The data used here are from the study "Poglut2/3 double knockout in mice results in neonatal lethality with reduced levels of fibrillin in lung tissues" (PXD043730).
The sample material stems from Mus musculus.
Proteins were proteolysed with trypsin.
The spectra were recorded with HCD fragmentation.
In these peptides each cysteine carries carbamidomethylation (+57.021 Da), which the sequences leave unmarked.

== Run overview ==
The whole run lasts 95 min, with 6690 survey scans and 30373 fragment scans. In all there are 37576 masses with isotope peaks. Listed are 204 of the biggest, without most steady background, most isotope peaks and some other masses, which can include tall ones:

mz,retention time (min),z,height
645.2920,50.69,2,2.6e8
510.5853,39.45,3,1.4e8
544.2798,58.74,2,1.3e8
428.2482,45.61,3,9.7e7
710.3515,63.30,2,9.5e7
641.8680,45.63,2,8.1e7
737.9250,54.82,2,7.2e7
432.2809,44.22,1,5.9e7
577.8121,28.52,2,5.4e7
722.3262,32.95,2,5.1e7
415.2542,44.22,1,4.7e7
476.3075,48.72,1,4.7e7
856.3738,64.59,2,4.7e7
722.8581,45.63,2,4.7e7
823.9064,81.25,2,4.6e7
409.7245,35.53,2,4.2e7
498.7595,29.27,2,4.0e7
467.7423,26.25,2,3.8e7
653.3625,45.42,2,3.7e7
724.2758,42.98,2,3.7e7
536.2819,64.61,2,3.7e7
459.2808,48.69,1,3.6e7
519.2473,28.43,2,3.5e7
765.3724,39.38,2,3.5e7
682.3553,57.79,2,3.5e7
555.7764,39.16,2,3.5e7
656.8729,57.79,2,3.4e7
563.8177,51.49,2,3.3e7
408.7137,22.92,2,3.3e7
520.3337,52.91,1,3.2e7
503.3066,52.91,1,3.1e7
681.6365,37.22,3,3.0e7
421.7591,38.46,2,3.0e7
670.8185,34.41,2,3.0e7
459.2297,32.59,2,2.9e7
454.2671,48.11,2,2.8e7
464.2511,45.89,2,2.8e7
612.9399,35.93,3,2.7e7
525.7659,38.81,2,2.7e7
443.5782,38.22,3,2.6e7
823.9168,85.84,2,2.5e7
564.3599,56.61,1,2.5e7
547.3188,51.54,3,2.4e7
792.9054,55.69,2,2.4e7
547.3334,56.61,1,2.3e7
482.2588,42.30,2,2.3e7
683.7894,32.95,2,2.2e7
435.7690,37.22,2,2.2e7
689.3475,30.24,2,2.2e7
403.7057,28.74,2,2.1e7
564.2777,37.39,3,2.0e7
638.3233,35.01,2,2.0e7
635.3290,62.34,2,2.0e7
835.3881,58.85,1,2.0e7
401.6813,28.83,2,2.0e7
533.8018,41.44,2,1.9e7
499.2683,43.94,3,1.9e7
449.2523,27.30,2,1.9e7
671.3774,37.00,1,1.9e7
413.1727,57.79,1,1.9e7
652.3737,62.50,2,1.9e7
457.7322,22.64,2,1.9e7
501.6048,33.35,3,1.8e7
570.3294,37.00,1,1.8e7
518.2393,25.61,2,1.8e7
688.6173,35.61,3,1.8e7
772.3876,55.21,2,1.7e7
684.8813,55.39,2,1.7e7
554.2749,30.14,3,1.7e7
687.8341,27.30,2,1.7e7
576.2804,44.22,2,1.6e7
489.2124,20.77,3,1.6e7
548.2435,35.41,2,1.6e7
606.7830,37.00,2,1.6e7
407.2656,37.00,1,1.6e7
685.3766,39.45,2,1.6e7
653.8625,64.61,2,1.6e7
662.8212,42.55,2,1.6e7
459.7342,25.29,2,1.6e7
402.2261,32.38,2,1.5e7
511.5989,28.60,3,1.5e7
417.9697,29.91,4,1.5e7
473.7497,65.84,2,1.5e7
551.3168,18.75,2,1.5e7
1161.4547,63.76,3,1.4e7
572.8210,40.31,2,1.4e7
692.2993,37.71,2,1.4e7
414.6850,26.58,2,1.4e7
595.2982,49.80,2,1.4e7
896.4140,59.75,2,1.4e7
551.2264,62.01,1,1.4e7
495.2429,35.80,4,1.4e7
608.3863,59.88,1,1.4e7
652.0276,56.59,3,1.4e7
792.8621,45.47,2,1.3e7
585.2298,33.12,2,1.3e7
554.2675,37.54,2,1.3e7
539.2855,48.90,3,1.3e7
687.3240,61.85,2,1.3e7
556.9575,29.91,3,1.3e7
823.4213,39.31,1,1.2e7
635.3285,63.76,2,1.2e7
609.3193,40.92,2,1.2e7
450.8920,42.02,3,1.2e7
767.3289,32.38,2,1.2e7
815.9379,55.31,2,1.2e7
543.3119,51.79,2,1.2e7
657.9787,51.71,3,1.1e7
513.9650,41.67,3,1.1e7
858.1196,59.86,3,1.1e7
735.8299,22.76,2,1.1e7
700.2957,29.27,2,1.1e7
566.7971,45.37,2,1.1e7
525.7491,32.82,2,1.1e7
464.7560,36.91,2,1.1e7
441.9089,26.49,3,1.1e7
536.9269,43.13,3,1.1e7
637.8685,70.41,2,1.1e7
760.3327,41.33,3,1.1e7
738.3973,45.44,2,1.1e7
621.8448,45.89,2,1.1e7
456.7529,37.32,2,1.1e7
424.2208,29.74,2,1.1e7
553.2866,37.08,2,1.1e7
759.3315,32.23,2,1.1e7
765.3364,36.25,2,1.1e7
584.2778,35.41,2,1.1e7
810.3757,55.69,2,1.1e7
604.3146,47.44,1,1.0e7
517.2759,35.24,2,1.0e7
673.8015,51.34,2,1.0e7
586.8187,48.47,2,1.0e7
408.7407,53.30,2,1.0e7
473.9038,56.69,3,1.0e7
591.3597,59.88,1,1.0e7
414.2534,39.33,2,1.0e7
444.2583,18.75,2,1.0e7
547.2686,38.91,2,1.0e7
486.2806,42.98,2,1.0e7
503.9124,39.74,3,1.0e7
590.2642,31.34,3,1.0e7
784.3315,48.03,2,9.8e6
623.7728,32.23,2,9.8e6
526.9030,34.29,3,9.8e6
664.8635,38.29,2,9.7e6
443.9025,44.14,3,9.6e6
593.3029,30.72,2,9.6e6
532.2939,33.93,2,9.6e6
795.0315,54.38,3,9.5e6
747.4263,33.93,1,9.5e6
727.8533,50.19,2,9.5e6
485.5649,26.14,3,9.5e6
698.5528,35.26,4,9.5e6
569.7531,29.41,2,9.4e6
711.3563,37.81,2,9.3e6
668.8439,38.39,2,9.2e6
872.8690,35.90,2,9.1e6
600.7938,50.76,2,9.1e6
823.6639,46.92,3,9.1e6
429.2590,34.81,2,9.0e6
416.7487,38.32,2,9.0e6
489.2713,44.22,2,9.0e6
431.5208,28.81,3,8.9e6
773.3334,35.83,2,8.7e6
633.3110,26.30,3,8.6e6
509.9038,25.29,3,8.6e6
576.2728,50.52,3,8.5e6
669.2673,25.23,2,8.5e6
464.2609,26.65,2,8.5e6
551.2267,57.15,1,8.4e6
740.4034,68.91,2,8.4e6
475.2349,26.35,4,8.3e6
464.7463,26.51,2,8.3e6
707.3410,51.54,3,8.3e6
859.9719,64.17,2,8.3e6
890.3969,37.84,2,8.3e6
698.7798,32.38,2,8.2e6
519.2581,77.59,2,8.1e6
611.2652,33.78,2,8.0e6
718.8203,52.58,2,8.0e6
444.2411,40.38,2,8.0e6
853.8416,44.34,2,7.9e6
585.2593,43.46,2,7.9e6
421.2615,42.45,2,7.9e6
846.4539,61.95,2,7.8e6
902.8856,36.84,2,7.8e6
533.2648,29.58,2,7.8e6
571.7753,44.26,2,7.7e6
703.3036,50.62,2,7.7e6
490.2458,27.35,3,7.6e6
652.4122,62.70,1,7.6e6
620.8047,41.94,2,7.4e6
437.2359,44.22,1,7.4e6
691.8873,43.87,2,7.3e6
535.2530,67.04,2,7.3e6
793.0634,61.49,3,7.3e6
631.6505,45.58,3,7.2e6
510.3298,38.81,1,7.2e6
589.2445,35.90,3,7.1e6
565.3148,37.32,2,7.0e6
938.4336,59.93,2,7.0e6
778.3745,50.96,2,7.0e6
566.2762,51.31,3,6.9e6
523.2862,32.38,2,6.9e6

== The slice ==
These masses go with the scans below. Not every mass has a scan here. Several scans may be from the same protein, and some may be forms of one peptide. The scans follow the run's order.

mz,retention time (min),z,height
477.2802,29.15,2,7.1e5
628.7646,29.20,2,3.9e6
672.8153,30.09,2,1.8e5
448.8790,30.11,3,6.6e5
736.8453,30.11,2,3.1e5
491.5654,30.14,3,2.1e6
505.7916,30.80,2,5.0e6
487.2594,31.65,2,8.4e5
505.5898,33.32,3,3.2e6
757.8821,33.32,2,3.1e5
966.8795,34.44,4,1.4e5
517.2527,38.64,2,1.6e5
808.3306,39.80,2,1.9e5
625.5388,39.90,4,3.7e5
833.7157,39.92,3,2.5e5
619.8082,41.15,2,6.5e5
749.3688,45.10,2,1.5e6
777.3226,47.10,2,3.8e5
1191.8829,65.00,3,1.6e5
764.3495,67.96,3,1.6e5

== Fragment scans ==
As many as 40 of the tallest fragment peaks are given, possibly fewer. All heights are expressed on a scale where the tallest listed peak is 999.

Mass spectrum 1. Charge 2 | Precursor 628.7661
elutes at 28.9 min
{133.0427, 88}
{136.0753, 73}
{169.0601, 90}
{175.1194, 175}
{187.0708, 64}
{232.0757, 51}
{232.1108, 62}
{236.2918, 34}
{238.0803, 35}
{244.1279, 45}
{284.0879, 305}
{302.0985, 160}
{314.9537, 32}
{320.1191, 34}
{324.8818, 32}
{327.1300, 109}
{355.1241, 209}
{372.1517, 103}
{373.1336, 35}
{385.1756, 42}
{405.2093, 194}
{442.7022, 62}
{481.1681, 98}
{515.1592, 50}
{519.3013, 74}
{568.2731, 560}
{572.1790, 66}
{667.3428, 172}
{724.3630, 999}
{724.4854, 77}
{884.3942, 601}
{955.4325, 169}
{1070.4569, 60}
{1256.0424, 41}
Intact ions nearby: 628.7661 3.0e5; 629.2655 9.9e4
Ions assigned:
175.1194 y1
405.2093 y3
568.2731 y4
667.3428 y5
724.3630 y6
884.3942 y7
442.7022 y7++
955.4325 y8
1070.4569 y9
187.0708 b2
302.0985 b3
373.1336 b4
169.0601 b2-H2O
284.0879 b3-H2O
355.1241 b4-H2O
515.1592 b5-H2O
572.1790 b6-H2O
232.0757 internal-AC
133.0427 Imm-C(cam)
136.0753 Imm-Y
Call: EGDACGVYTER
Confidence: high, 99%
Source protein: Insulin-like growth factor-binding protein 3 (Igfbp3, P47878)

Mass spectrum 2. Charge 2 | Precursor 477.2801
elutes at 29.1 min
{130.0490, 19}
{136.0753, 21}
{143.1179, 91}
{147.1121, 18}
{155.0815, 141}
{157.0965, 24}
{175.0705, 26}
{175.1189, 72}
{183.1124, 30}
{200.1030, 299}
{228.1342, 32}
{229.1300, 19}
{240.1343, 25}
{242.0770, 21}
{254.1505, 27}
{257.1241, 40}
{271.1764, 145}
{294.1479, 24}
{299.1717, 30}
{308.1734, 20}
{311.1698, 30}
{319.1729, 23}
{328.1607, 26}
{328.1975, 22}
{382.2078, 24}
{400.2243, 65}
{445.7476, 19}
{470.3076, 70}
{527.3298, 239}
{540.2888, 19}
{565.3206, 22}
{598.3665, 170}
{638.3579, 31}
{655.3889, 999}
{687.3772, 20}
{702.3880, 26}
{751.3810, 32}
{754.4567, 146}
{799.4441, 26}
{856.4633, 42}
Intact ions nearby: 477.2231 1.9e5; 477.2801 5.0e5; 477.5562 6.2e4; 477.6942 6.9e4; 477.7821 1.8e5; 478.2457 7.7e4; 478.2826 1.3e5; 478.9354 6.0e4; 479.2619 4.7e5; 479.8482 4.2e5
Ions assigned:
175.1189 y1
470.3076 y4
527.3298 y5
598.3665 y6
655.3889 y7
328.1975 y7++
754.4567 y8
200.1030 b3
299.1717 b4
638.3579 y7-NH3
271.1764 a4
155.0815 internal-GP
157.0965 internal-VG
228.1342 internal-GAV
254.1505 internal-GPV
Call: AGAVGAGPVVR
Confidence: high, 99%
Source protein: Insulin-like growth factor-binding protein 3 (Igfbp3, P47878)

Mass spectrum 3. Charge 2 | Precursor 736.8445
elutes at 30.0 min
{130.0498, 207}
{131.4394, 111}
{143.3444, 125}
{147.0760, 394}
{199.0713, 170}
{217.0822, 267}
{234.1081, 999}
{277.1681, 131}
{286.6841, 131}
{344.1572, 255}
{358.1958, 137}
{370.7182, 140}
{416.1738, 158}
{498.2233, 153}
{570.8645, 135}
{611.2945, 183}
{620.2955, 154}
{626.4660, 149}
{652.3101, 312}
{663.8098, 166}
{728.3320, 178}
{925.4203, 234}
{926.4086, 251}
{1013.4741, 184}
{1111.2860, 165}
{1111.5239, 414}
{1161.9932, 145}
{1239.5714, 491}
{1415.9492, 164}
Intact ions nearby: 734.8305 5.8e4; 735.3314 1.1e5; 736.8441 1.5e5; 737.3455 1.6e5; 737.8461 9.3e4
Ions assigned:
147.0760 y1
234.1081 y2
416.1738 b4
652.3101 b6
925.4203 b8
1111.5239 b10
1239.5714 b11
620.2955 b11++
663.8098 b12++
130.0498 y1-NH3
217.0822 y2-NH3
344.1572 y3-H2O
498.2233 b5-NH3
611.2945 b11-H2O++
728.3320 precursor-NH3++
Call: GKDDVHCLSVQSQ
Confidence: high, 99%
Source protein: Insulin-like growth factor-binding protein 3 (Igfbp3, P47878)

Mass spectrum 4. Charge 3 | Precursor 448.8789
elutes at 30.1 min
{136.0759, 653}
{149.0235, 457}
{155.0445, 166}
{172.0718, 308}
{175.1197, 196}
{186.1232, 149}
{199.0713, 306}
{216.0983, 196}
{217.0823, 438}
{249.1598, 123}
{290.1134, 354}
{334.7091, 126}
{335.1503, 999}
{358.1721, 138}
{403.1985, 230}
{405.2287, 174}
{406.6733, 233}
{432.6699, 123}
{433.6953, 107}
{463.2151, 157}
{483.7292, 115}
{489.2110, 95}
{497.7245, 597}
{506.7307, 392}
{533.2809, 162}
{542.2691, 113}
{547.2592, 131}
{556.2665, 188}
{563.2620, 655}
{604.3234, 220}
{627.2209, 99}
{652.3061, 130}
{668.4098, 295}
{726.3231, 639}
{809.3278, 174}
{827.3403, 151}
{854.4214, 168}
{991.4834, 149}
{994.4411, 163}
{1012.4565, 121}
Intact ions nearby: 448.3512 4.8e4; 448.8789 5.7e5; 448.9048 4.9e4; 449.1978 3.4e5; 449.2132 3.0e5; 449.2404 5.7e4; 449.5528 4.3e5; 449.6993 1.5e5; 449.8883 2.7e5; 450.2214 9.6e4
Ions assigned:
186.1232 b2
652.3061 b6
406.6733 b7++
463.2151 b8++
1012.4565 b9
506.7307 b9++
556.2665 b10++
216.0983 y2-H2O
217.0823 y2-NH3
994.4411 b9-H2O
497.7245 b9-H2O++
547.2592 b10-H2O++
Call: GKDDVHCLSVQS
Confidence: high, 99%
Source protein: Insulin-like growth factor-binding protein 3 (Igfbp3, P47878)

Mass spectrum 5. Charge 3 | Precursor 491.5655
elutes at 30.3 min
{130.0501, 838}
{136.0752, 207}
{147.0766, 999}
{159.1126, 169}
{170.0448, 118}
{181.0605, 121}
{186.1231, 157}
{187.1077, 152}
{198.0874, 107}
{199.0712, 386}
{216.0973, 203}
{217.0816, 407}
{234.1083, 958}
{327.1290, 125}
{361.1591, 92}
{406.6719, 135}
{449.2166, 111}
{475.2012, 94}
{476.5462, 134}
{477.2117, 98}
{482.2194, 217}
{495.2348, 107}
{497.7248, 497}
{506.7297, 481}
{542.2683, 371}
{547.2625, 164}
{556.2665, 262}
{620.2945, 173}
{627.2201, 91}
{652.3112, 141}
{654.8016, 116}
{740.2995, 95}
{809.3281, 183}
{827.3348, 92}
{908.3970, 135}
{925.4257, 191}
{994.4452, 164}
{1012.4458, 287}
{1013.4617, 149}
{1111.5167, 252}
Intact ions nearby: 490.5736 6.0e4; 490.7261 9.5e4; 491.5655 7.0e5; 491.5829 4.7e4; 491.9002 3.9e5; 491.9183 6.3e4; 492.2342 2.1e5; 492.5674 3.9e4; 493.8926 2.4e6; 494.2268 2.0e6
Same neutral mass as scan 3, at another charge and at about the same time. Recurring here: that scan's b6, b8, b10, b11++, y1 and y2.
Ions assigned:
147.0766 y1
234.1083 y2
186.1231 b2
652.3112 b6
406.6719 b7++
925.4257 b8
1012.4458 b9
506.7297 b9++
1111.5167 b10
556.2665 b10++
620.2945 b11++
130.0501 y1-NH3
216.0973 y2-H2O
217.0816 y2-NH3
908.3970 b8-NH3
994.4452 b9-H2O
497.7248 b9-H2O++
547.2625 b10-H2O++
654.8016 b12-H2O++
159.1126 internal-SV-CO
187.1077 internal-SV
Call: GKDDVHCLSVQSQ
Confidence: high, 99%
Source protein: Insulin-like growth factor-binding protein 3 (Igfbp3, P47878)

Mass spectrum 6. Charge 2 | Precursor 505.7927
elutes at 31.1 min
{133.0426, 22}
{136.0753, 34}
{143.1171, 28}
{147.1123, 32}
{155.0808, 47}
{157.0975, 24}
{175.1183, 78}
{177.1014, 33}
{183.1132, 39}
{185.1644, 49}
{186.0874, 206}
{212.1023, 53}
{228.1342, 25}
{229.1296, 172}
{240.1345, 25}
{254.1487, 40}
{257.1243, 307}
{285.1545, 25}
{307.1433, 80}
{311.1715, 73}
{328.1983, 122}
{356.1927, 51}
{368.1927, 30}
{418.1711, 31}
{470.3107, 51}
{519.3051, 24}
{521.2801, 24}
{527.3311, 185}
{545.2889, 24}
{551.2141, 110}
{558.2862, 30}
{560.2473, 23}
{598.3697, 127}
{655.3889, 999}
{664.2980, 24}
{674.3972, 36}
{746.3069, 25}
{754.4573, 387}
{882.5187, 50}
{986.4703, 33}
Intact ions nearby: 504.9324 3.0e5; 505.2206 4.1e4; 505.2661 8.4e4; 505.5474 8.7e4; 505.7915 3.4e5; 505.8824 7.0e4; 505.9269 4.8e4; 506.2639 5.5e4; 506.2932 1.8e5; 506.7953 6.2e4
Relative to scan 2, the neutral mass is about 57.03 Da heavier. Recurring here: that scan's y1, y4, y5, y6, y7, y7++ and y8. Moved by the same mass: that scan's b3 to 257.1243 (b4 here), b4 to 356.1927 (b5 here).
Ions assigned:
175.1183 y1
470.3107 y4
527.3311 y5
598.3697 y6
655.3889 y7
328.1983 y7++
754.4573 y8
882.5187 y10
186.0874 b3
257.1243 b4
356.1927 b5
229.1296 a4
155.0808 internal-GP
157.0975 internal-VG
228.1342 internal-GAV
254.1487 internal-GPV
285.1545 internal-GAVG
Call: GAGAVGAGPVVR
Confidence: high, 99%
Source protein: Insulin-like growth factor-binding protein 3 (Igfbp3, P47878)

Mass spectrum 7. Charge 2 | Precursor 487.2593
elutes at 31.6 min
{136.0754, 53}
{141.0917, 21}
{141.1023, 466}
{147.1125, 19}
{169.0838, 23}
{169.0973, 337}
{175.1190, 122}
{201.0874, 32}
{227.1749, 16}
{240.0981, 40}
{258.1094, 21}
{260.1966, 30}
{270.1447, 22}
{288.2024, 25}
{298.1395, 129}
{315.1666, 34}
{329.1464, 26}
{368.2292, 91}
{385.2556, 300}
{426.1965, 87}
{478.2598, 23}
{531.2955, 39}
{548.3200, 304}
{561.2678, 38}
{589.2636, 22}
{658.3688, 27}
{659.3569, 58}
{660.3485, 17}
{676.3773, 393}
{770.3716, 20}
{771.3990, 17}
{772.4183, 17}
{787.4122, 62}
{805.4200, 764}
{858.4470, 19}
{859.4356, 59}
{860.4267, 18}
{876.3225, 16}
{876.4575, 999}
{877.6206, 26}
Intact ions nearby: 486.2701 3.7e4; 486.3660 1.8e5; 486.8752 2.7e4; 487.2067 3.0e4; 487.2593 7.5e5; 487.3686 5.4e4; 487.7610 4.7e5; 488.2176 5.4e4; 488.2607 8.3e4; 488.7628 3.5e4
Ions assigned:
175.1190 y1
288.2024 y2
385.2556 y3
548.3200 y4
676.3773 y5
805.4200 y6
876.4575 y7
169.0973 b2
298.1395 b3
426.1965 b4
589.2636 b5
368.2292 y3-NH3
531.2955 y4-NH3
659.3569 y5-NH3
787.4122 y6-H2O
858.4470 y7-H2O
859.4356 y7-NH3
141.1023 a2
270.1447 a3
561.2678 a5
201.0874 internal-AE
240.0981 internal-EQ-H2O
258.1094 internal-EQ
329.1464 internal-AEQ
136.0754 Imm-Y
Call: PAEQYPLR
Confidence: high, 99%
Source protein: Insulin-like growth factor-binding protein 3 (Igfbp3, P47878)

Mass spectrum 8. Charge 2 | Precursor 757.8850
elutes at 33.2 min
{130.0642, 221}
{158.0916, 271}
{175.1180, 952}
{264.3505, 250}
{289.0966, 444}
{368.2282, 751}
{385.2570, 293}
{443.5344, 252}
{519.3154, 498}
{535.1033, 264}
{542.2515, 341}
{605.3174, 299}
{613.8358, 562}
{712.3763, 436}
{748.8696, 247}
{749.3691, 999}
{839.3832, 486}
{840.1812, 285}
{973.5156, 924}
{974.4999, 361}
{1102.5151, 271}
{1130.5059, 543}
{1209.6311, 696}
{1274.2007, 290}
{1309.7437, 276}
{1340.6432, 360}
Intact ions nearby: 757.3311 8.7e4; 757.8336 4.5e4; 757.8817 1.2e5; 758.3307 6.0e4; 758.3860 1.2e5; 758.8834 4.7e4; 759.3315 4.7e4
Against scan 7, the neutral mass is about 541.25 Da heavier. The peaks in common include scan 7's y1 and y3. Moved by the same mass: that scan's b3 to 839.3832 (b7 here), b5 to 1130.5059 (b9 here).
Ions assigned:
175.1180 y1
385.2570 y3
973.5156 y8
613.8358 y10++
289.0966 b2
542.2515 b4
839.3832 b7
1130.5059 b9
1340.6432 b11
158.0916 y1-NH3
368.2282 y3-NH3
1209.6311 y10-NH3
605.3174 y10-NH3++
1102.5151 a9
748.8696 precursor-H2O++
749.3691 precursor-NH3++
Call: CQPRPAEQYPLR
Confidence: fairly high, 90%
Source protein: Insulin-like growth factor-binding protein 3 (Igfbp3, P47878)

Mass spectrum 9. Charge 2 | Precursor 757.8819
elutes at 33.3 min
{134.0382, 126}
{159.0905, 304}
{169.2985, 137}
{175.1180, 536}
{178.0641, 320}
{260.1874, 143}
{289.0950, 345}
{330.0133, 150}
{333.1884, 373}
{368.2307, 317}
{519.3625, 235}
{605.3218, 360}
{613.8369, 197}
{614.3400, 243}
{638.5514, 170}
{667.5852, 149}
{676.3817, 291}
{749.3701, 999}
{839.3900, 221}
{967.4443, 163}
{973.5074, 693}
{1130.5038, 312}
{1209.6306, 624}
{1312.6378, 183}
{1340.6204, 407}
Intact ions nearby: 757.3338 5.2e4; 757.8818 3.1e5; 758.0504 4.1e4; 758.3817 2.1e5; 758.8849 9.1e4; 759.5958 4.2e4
The same precursor as scan 8 and at about the same time. Shared peaks include that scan's b2, b7, b9, b11, y1, y8 and y10++.
Ions assigned:
175.1180 y1
676.3817 y5
973.5074 y8
613.8369 y10++
289.0950 b2
839.3900 b7
967.4443 b8
1130.5038 b9
1340.6204 b11
368.2307 y3-NH3
1209.6306 y10-NH3
605.3218 y10-NH3++
1312.6378 a11
749.3701 precursor-NH3++
614.3400 y10++ isotope
Call: CQPRPAEQYPLR
Confidence: high, 99%
Source protein: Insulin-like growth factor-binding protein 3 (Igfbp3, P47878)

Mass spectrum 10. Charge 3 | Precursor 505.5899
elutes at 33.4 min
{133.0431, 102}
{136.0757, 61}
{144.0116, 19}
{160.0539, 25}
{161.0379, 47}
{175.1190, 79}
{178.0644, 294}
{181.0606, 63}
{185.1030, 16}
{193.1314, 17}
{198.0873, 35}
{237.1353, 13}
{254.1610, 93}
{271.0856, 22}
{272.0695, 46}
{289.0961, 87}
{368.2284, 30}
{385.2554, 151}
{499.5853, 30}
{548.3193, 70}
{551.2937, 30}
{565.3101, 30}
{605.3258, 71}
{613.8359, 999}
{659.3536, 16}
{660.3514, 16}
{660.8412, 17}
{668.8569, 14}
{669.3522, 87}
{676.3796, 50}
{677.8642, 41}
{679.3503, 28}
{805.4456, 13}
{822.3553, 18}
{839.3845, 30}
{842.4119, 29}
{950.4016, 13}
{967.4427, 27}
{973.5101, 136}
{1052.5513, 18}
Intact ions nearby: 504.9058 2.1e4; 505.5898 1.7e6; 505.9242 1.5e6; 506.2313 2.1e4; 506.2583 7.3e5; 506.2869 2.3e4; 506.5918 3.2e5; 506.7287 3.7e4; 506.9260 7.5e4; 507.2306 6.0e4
Same neutral mass as scan 9, at another charge and at about the same time. Recurring here: scan 9's b2, b7, b8, y1, y5, y8 and y10++.
Ions assigned:
175.1190 y1
385.2554 y3
193.1314 y3++
548.3193 y4
676.3796 y5
973.5101 y8
565.3101 y9++
613.8359 y10++
677.8642 y11++
289.0961 b2
839.3845 b7
967.4427 b8
368.2284 y3-NH3
659.3536 y5-NH3
605.3258 y10-NH3++
668.8569 y11-H2O++
669.3522 y11-NH3++
271.0856 b2-H2O
272.0695 b2-NH3
822.3553 b7-NH3
133.0431 a1
499.5853 precursor-H2O+++
254.1610 internal-PR
551.2937 internal-PRPAE
679.3503 internal-PRPAEQ
136.0757 Imm-Y
Call: CQPRPAEQYPLR
Confidence: high, 99%
Source protein: Insulin-like growth factor-binding protein 3 (Igfbp3, P47878)

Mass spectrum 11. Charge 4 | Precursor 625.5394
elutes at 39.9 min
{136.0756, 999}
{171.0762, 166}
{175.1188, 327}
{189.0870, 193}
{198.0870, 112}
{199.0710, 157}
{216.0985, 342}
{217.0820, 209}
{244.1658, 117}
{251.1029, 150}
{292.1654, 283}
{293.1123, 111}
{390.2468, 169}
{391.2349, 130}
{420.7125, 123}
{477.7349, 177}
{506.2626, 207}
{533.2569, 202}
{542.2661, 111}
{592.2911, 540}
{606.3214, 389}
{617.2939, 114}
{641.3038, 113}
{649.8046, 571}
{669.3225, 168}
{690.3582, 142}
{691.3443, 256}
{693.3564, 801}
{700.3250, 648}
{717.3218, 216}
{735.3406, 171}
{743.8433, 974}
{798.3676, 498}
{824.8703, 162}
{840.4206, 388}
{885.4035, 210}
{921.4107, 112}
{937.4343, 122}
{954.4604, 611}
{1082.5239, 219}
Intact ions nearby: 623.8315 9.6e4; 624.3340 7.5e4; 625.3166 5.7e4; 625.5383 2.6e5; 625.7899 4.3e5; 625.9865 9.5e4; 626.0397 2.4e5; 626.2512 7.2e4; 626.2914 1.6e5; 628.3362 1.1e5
Ions assigned:
175.1188 y1
390.2468 y3
606.3214 y5
693.3564 y6
840.4206 y7
420.7125 y7++
954.4604 y8
477.7349 y8++
1082.5239 y9
592.2911 y10++
649.8046 y11++
700.3250 y12++
743.8433 y13++
292.1654 b2
391.2349 b3
506.2626 b4
669.3225 b5
798.3676 b6
885.4035 b7
937.4343 y8-NH3
533.2569 y9-NH3++
735.3406 y13-NH3++
171.0762 internal-ST-H2O
189.0870 internal-ST
198.0870 internal-SQ-H2O
199.0710 internal-ES-H2O
216.0985 internal-SQ
217.0820 internal-ES
293.1123 internal-YE
136.0756 Imm-Y
Call: YKVDYESQSTDTQNFSSESKR
Confidence: high, 99%
Source protein: Insulin-like growth factor-binding protein 3 (Igfbp3, P47878)

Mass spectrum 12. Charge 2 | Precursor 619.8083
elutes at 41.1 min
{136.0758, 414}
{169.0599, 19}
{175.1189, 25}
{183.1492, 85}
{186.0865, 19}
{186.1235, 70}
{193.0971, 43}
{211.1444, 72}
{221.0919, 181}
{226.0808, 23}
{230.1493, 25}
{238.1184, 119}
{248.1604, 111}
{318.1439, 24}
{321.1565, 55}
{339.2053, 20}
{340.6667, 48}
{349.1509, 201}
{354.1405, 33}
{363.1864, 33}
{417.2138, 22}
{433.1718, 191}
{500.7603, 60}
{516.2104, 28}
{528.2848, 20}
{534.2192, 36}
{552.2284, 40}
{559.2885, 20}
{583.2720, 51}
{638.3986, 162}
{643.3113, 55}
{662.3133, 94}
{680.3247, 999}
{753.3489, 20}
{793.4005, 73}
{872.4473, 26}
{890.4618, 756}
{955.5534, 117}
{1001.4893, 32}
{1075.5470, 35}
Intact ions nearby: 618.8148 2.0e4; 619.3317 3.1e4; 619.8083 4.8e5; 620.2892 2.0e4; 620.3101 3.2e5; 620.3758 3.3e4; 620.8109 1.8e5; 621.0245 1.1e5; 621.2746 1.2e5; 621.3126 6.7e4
Ions assigned:
248.1604 y2
363.1864 y3
583.2720 y5
680.3247 y6
340.6667 y6++
890.4618 y8
1075.5470 y10
221.0919 b2
349.1509 b3
559.2885 b5
230.1493 y2-H2O
662.3133 y6-H2O
872.4473 y8-H2O
1001.4893 y9-NH3
500.7603 y9-H2O++
193.0971 a2
321.1565 a3
183.1492 internal-PL-CO
186.0865 internal-GQ
211.1444 internal-PL
318.1439 internal-PGY
339.2053 internal-QPL
433.1718 internal-PGYD
528.2848 internal-PLPGY
534.2192 internal-PGYDT
643.3113 internal-PLPGYD
136.0758 Imm-Y
Call: YGQPLPGYDTK
Confidence: high, 99%
Source protein: Insulin-like growth factor-binding protein 3 (Igfbp3, P47878)

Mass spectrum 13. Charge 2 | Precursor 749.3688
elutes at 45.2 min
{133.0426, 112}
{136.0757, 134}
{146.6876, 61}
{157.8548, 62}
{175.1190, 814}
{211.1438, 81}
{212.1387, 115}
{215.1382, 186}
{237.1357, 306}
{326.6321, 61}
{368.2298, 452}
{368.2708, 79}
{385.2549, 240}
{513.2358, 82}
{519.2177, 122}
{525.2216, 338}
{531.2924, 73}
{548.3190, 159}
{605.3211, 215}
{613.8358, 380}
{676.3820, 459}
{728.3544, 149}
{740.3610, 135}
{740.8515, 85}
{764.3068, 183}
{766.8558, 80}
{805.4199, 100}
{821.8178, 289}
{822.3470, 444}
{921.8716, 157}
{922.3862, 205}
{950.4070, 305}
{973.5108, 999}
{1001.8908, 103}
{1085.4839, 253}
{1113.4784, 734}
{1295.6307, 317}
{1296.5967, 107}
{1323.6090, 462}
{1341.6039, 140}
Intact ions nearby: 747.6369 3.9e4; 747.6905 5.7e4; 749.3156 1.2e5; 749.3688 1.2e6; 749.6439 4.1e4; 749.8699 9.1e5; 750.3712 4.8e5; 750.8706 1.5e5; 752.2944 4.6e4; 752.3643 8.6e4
Compared with scan 10, the neutral mass is about 17.02 Da lighter. Recurring here: that scan's y1, y3, y4, y5, y8 and y10++. Moved by the same mass: scan 10's b8 to 950.4070.
Ions assigned:
175.1190 y1
385.2549 y3
548.3190 y4
676.3820 y5
805.4199 y6
973.5108 y8
613.8358 y10++
525.2216 b4
950.4070 b8
1113.4784 b9
1323.6090 b11
368.2298 y3-NH3
531.2924 y4-NH3
605.3211 y10-NH3++
133.0426 a1
1085.4839 a9
740.3610 precursor-H2O++
740.8515 precursor-NH3++
211.1438 internal-PL
136.0757 Imm-Y
Call: CQ[-17.0265]PRPAEQYPLR
Confidence: fairly high, 85%
Runners-up: another sequence or form (very low, 15%)
Source protein: Insulin-like growth factor-binding protein 3 (Igfbp3, P47878)

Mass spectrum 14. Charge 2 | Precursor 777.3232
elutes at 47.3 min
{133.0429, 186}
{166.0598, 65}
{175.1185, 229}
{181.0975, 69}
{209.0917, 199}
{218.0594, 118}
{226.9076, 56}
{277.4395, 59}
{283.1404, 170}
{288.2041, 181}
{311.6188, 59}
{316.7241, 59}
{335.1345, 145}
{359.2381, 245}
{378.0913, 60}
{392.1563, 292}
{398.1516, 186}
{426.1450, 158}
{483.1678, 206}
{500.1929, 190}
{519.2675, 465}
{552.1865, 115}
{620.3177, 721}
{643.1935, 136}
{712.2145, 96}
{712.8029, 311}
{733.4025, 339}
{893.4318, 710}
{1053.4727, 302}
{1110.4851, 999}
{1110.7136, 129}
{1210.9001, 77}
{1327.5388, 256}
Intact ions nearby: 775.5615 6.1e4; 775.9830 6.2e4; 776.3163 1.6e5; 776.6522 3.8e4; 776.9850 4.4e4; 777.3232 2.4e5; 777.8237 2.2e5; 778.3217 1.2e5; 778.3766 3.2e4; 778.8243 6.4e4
Ions assigned:
175.1185 y1
288.2041 y2
359.2381 y3
519.2675 y4
620.3177 y5
733.4025 y6
893.4318 y7
1053.4727 y8
1110.4851 y9
1327.5388 y11
712.8029 y12++
209.0917 b2-H2O
426.1450 b4-H2O
483.1678 b5-H2O
643.1935 b6-H2O
218.0594 internal-GC
378.0913 internal-CGC
133.0429 Imm-C(cam)
Call: EPGCGCCLTCALR
Confidence: high, 99%
Source protein: Insulin-like growth factor-binding protein 3 (Igfbp3, P47878)

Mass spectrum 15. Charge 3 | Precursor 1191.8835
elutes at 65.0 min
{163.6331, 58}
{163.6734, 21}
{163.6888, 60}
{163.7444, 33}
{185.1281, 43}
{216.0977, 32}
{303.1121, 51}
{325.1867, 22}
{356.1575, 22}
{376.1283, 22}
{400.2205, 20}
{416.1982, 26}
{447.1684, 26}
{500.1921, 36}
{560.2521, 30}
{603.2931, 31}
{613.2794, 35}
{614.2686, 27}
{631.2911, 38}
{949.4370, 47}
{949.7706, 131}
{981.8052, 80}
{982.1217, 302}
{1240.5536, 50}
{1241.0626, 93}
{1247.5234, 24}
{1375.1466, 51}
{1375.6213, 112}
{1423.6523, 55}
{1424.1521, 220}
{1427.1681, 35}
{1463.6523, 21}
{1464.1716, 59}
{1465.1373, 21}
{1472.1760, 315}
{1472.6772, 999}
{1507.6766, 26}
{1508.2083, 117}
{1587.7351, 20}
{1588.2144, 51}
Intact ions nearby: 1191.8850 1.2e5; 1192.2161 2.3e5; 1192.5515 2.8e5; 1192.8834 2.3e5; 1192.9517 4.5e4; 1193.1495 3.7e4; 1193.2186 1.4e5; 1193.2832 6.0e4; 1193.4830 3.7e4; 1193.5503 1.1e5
Ions assigned:
1240.5536 y21++
1375.1466 y24++
1423.6523 y25++
1472.1760 y26++
1507.6766 y27++
1587.7351 y28++
185.1281 b2
400.2205 b4
560.2521 b5
631.2911 b6
603.2931 y5-NH3
1463.6523 y26-NH3++
613.2794 b6-H2O
614.2686 b6-NH3
376.1283 internal-SQC
447.1684 internal-SQCA
1241.0626 y21++ isotope
1472.6772 y26++ isotope
Call: ALSQCAPPPTAPACTELVREPGCGCCLTCALR
Confidence: low, 60%
Runners-up: another sequence or form (low, 40%)
Source protein: Insulin-like growth factor-binding protein 3 (Igfbp3, P47878), if the peptide is right

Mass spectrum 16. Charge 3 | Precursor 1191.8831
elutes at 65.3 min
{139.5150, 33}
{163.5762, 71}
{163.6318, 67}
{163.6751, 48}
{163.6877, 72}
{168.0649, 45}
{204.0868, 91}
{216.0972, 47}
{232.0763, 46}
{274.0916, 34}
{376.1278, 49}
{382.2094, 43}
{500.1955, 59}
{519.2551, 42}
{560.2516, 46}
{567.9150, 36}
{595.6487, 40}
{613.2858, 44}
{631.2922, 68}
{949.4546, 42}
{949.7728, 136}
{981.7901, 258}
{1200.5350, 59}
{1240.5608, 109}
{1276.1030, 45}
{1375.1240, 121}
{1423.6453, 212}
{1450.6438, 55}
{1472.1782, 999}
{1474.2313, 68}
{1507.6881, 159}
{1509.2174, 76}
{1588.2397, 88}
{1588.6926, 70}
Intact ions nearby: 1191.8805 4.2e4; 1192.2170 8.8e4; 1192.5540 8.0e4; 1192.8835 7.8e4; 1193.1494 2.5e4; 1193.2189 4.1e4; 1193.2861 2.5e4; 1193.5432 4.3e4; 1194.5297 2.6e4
Ions assigned:
1240.5608 y21++
1375.1240 y24++
1423.6453 y25++
1472.1782 y26++
1507.6881 y27++
560.2516 b5
631.2922 b6
382.2094 b4-H2O
613.2858 b6-H2O
216.0972 internal-SQ
232.0763 internal-CA
376.1278 internal-SQC
Call: ALSQCAPPPTAPACTELVREPGCGCCLTCALR
Confidence: low, 60%
Runners-up: another sequence or form (low, 40%)
Source protein: Insulin-like growth factor-binding protein 3 (Igfbp3, P47878), if the peptide is right

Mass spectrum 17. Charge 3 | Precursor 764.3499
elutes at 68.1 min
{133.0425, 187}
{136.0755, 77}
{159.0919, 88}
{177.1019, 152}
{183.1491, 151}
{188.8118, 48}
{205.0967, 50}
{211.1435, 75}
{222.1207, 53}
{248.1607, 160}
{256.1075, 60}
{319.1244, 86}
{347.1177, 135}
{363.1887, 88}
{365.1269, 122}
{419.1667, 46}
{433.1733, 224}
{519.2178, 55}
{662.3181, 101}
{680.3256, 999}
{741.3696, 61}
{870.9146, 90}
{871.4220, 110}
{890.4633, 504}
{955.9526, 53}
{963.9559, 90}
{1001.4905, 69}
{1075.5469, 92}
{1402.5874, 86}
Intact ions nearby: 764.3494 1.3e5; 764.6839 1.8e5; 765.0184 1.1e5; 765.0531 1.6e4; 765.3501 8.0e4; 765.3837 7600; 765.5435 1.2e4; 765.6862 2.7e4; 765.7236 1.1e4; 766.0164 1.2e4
Against scan 12, the neutral mass is about 1052.43 Da heavier. The peaks in common include scan 12's y2, y3, y6, y8 and y10.
Ions assigned:
248.1607 y2
363.1887 y3
680.3256 y6
890.4633 y8
1075.5469 y10
741.3696 y13++
870.9146 y15++
963.9559 y16++
205.0967 b2
365.1269 b3
662.3181 y6-H2O
1001.4905 y9-NH3
347.1177 b3-H2O
177.1019 a2
183.1491 internal-PL-CO
211.1435 internal-PL
433.1733 internal-PGYD
133.0425 Imm-C(cam)
136.0755 Imm-Y
159.0919 Imm-W
871.4220 y15++ isotope
Call: GFCWCVDKYGQPLPGYDTK
Confidence: high, 99%
Source protein: Insulin-like growth factor-binding protein 3 (Igfbp3, P47878)

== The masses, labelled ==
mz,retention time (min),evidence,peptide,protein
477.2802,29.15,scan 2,AGAVGAGPVVR,Igfbp3
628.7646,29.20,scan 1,EGDACGVYTER,Igfbp3
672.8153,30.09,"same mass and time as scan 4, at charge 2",GKDDVHCLSVQS,Igfbp3
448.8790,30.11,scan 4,GKDDVHCLSVQS,Igfbp3
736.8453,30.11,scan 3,GKDDVHCLSVQSQ,Igfbp3
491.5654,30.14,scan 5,GKDDVHCLSVQSQ,Igfbp3
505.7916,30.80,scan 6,GAGAVGAGPVVR,Igfbp3
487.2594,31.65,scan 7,PAEQYPLR,Igfbp3
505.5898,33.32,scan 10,CQPRPAEQYPLR,Igfbp3
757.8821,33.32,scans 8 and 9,CQPRPAEQYPLR,Igfbp3
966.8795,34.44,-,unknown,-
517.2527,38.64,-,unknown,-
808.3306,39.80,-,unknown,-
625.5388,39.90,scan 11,YKVDYESQSTDTQNFSSESKR,Igfbp3
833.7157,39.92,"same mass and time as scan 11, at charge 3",YKVDYESQSTDTQNFSSESKR,Igfbp3
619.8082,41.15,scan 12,YGQPLPGYDTK,Igfbp3
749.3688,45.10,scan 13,CQ[-17.0265]PRPAEQYPLR,Igfbp3
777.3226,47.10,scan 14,EPGCGCCLTCALR,Igfbp3
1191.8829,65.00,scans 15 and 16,ALSQCAPPPTAPACTELVREPGCGCCLTCALR (uncertain),"Igfbp3, if the peptide is right"
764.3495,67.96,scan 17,GFCWCVDKYGQPLPGYDTK,Igfbp3

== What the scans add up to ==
- Scans 1, 2, 3, 4, 5, 6, 7, 8, 9, 10, 11, 12, 13, 14 and 17: 11 peptides of Insulin-like growth factor-binding protein 3 (Igfbp3, P47878). These scans cover residues 28-39, 66-89, 96-107, 187-207 and 261-292 of its 292 residues. Scans 15 and 16 may belong here too.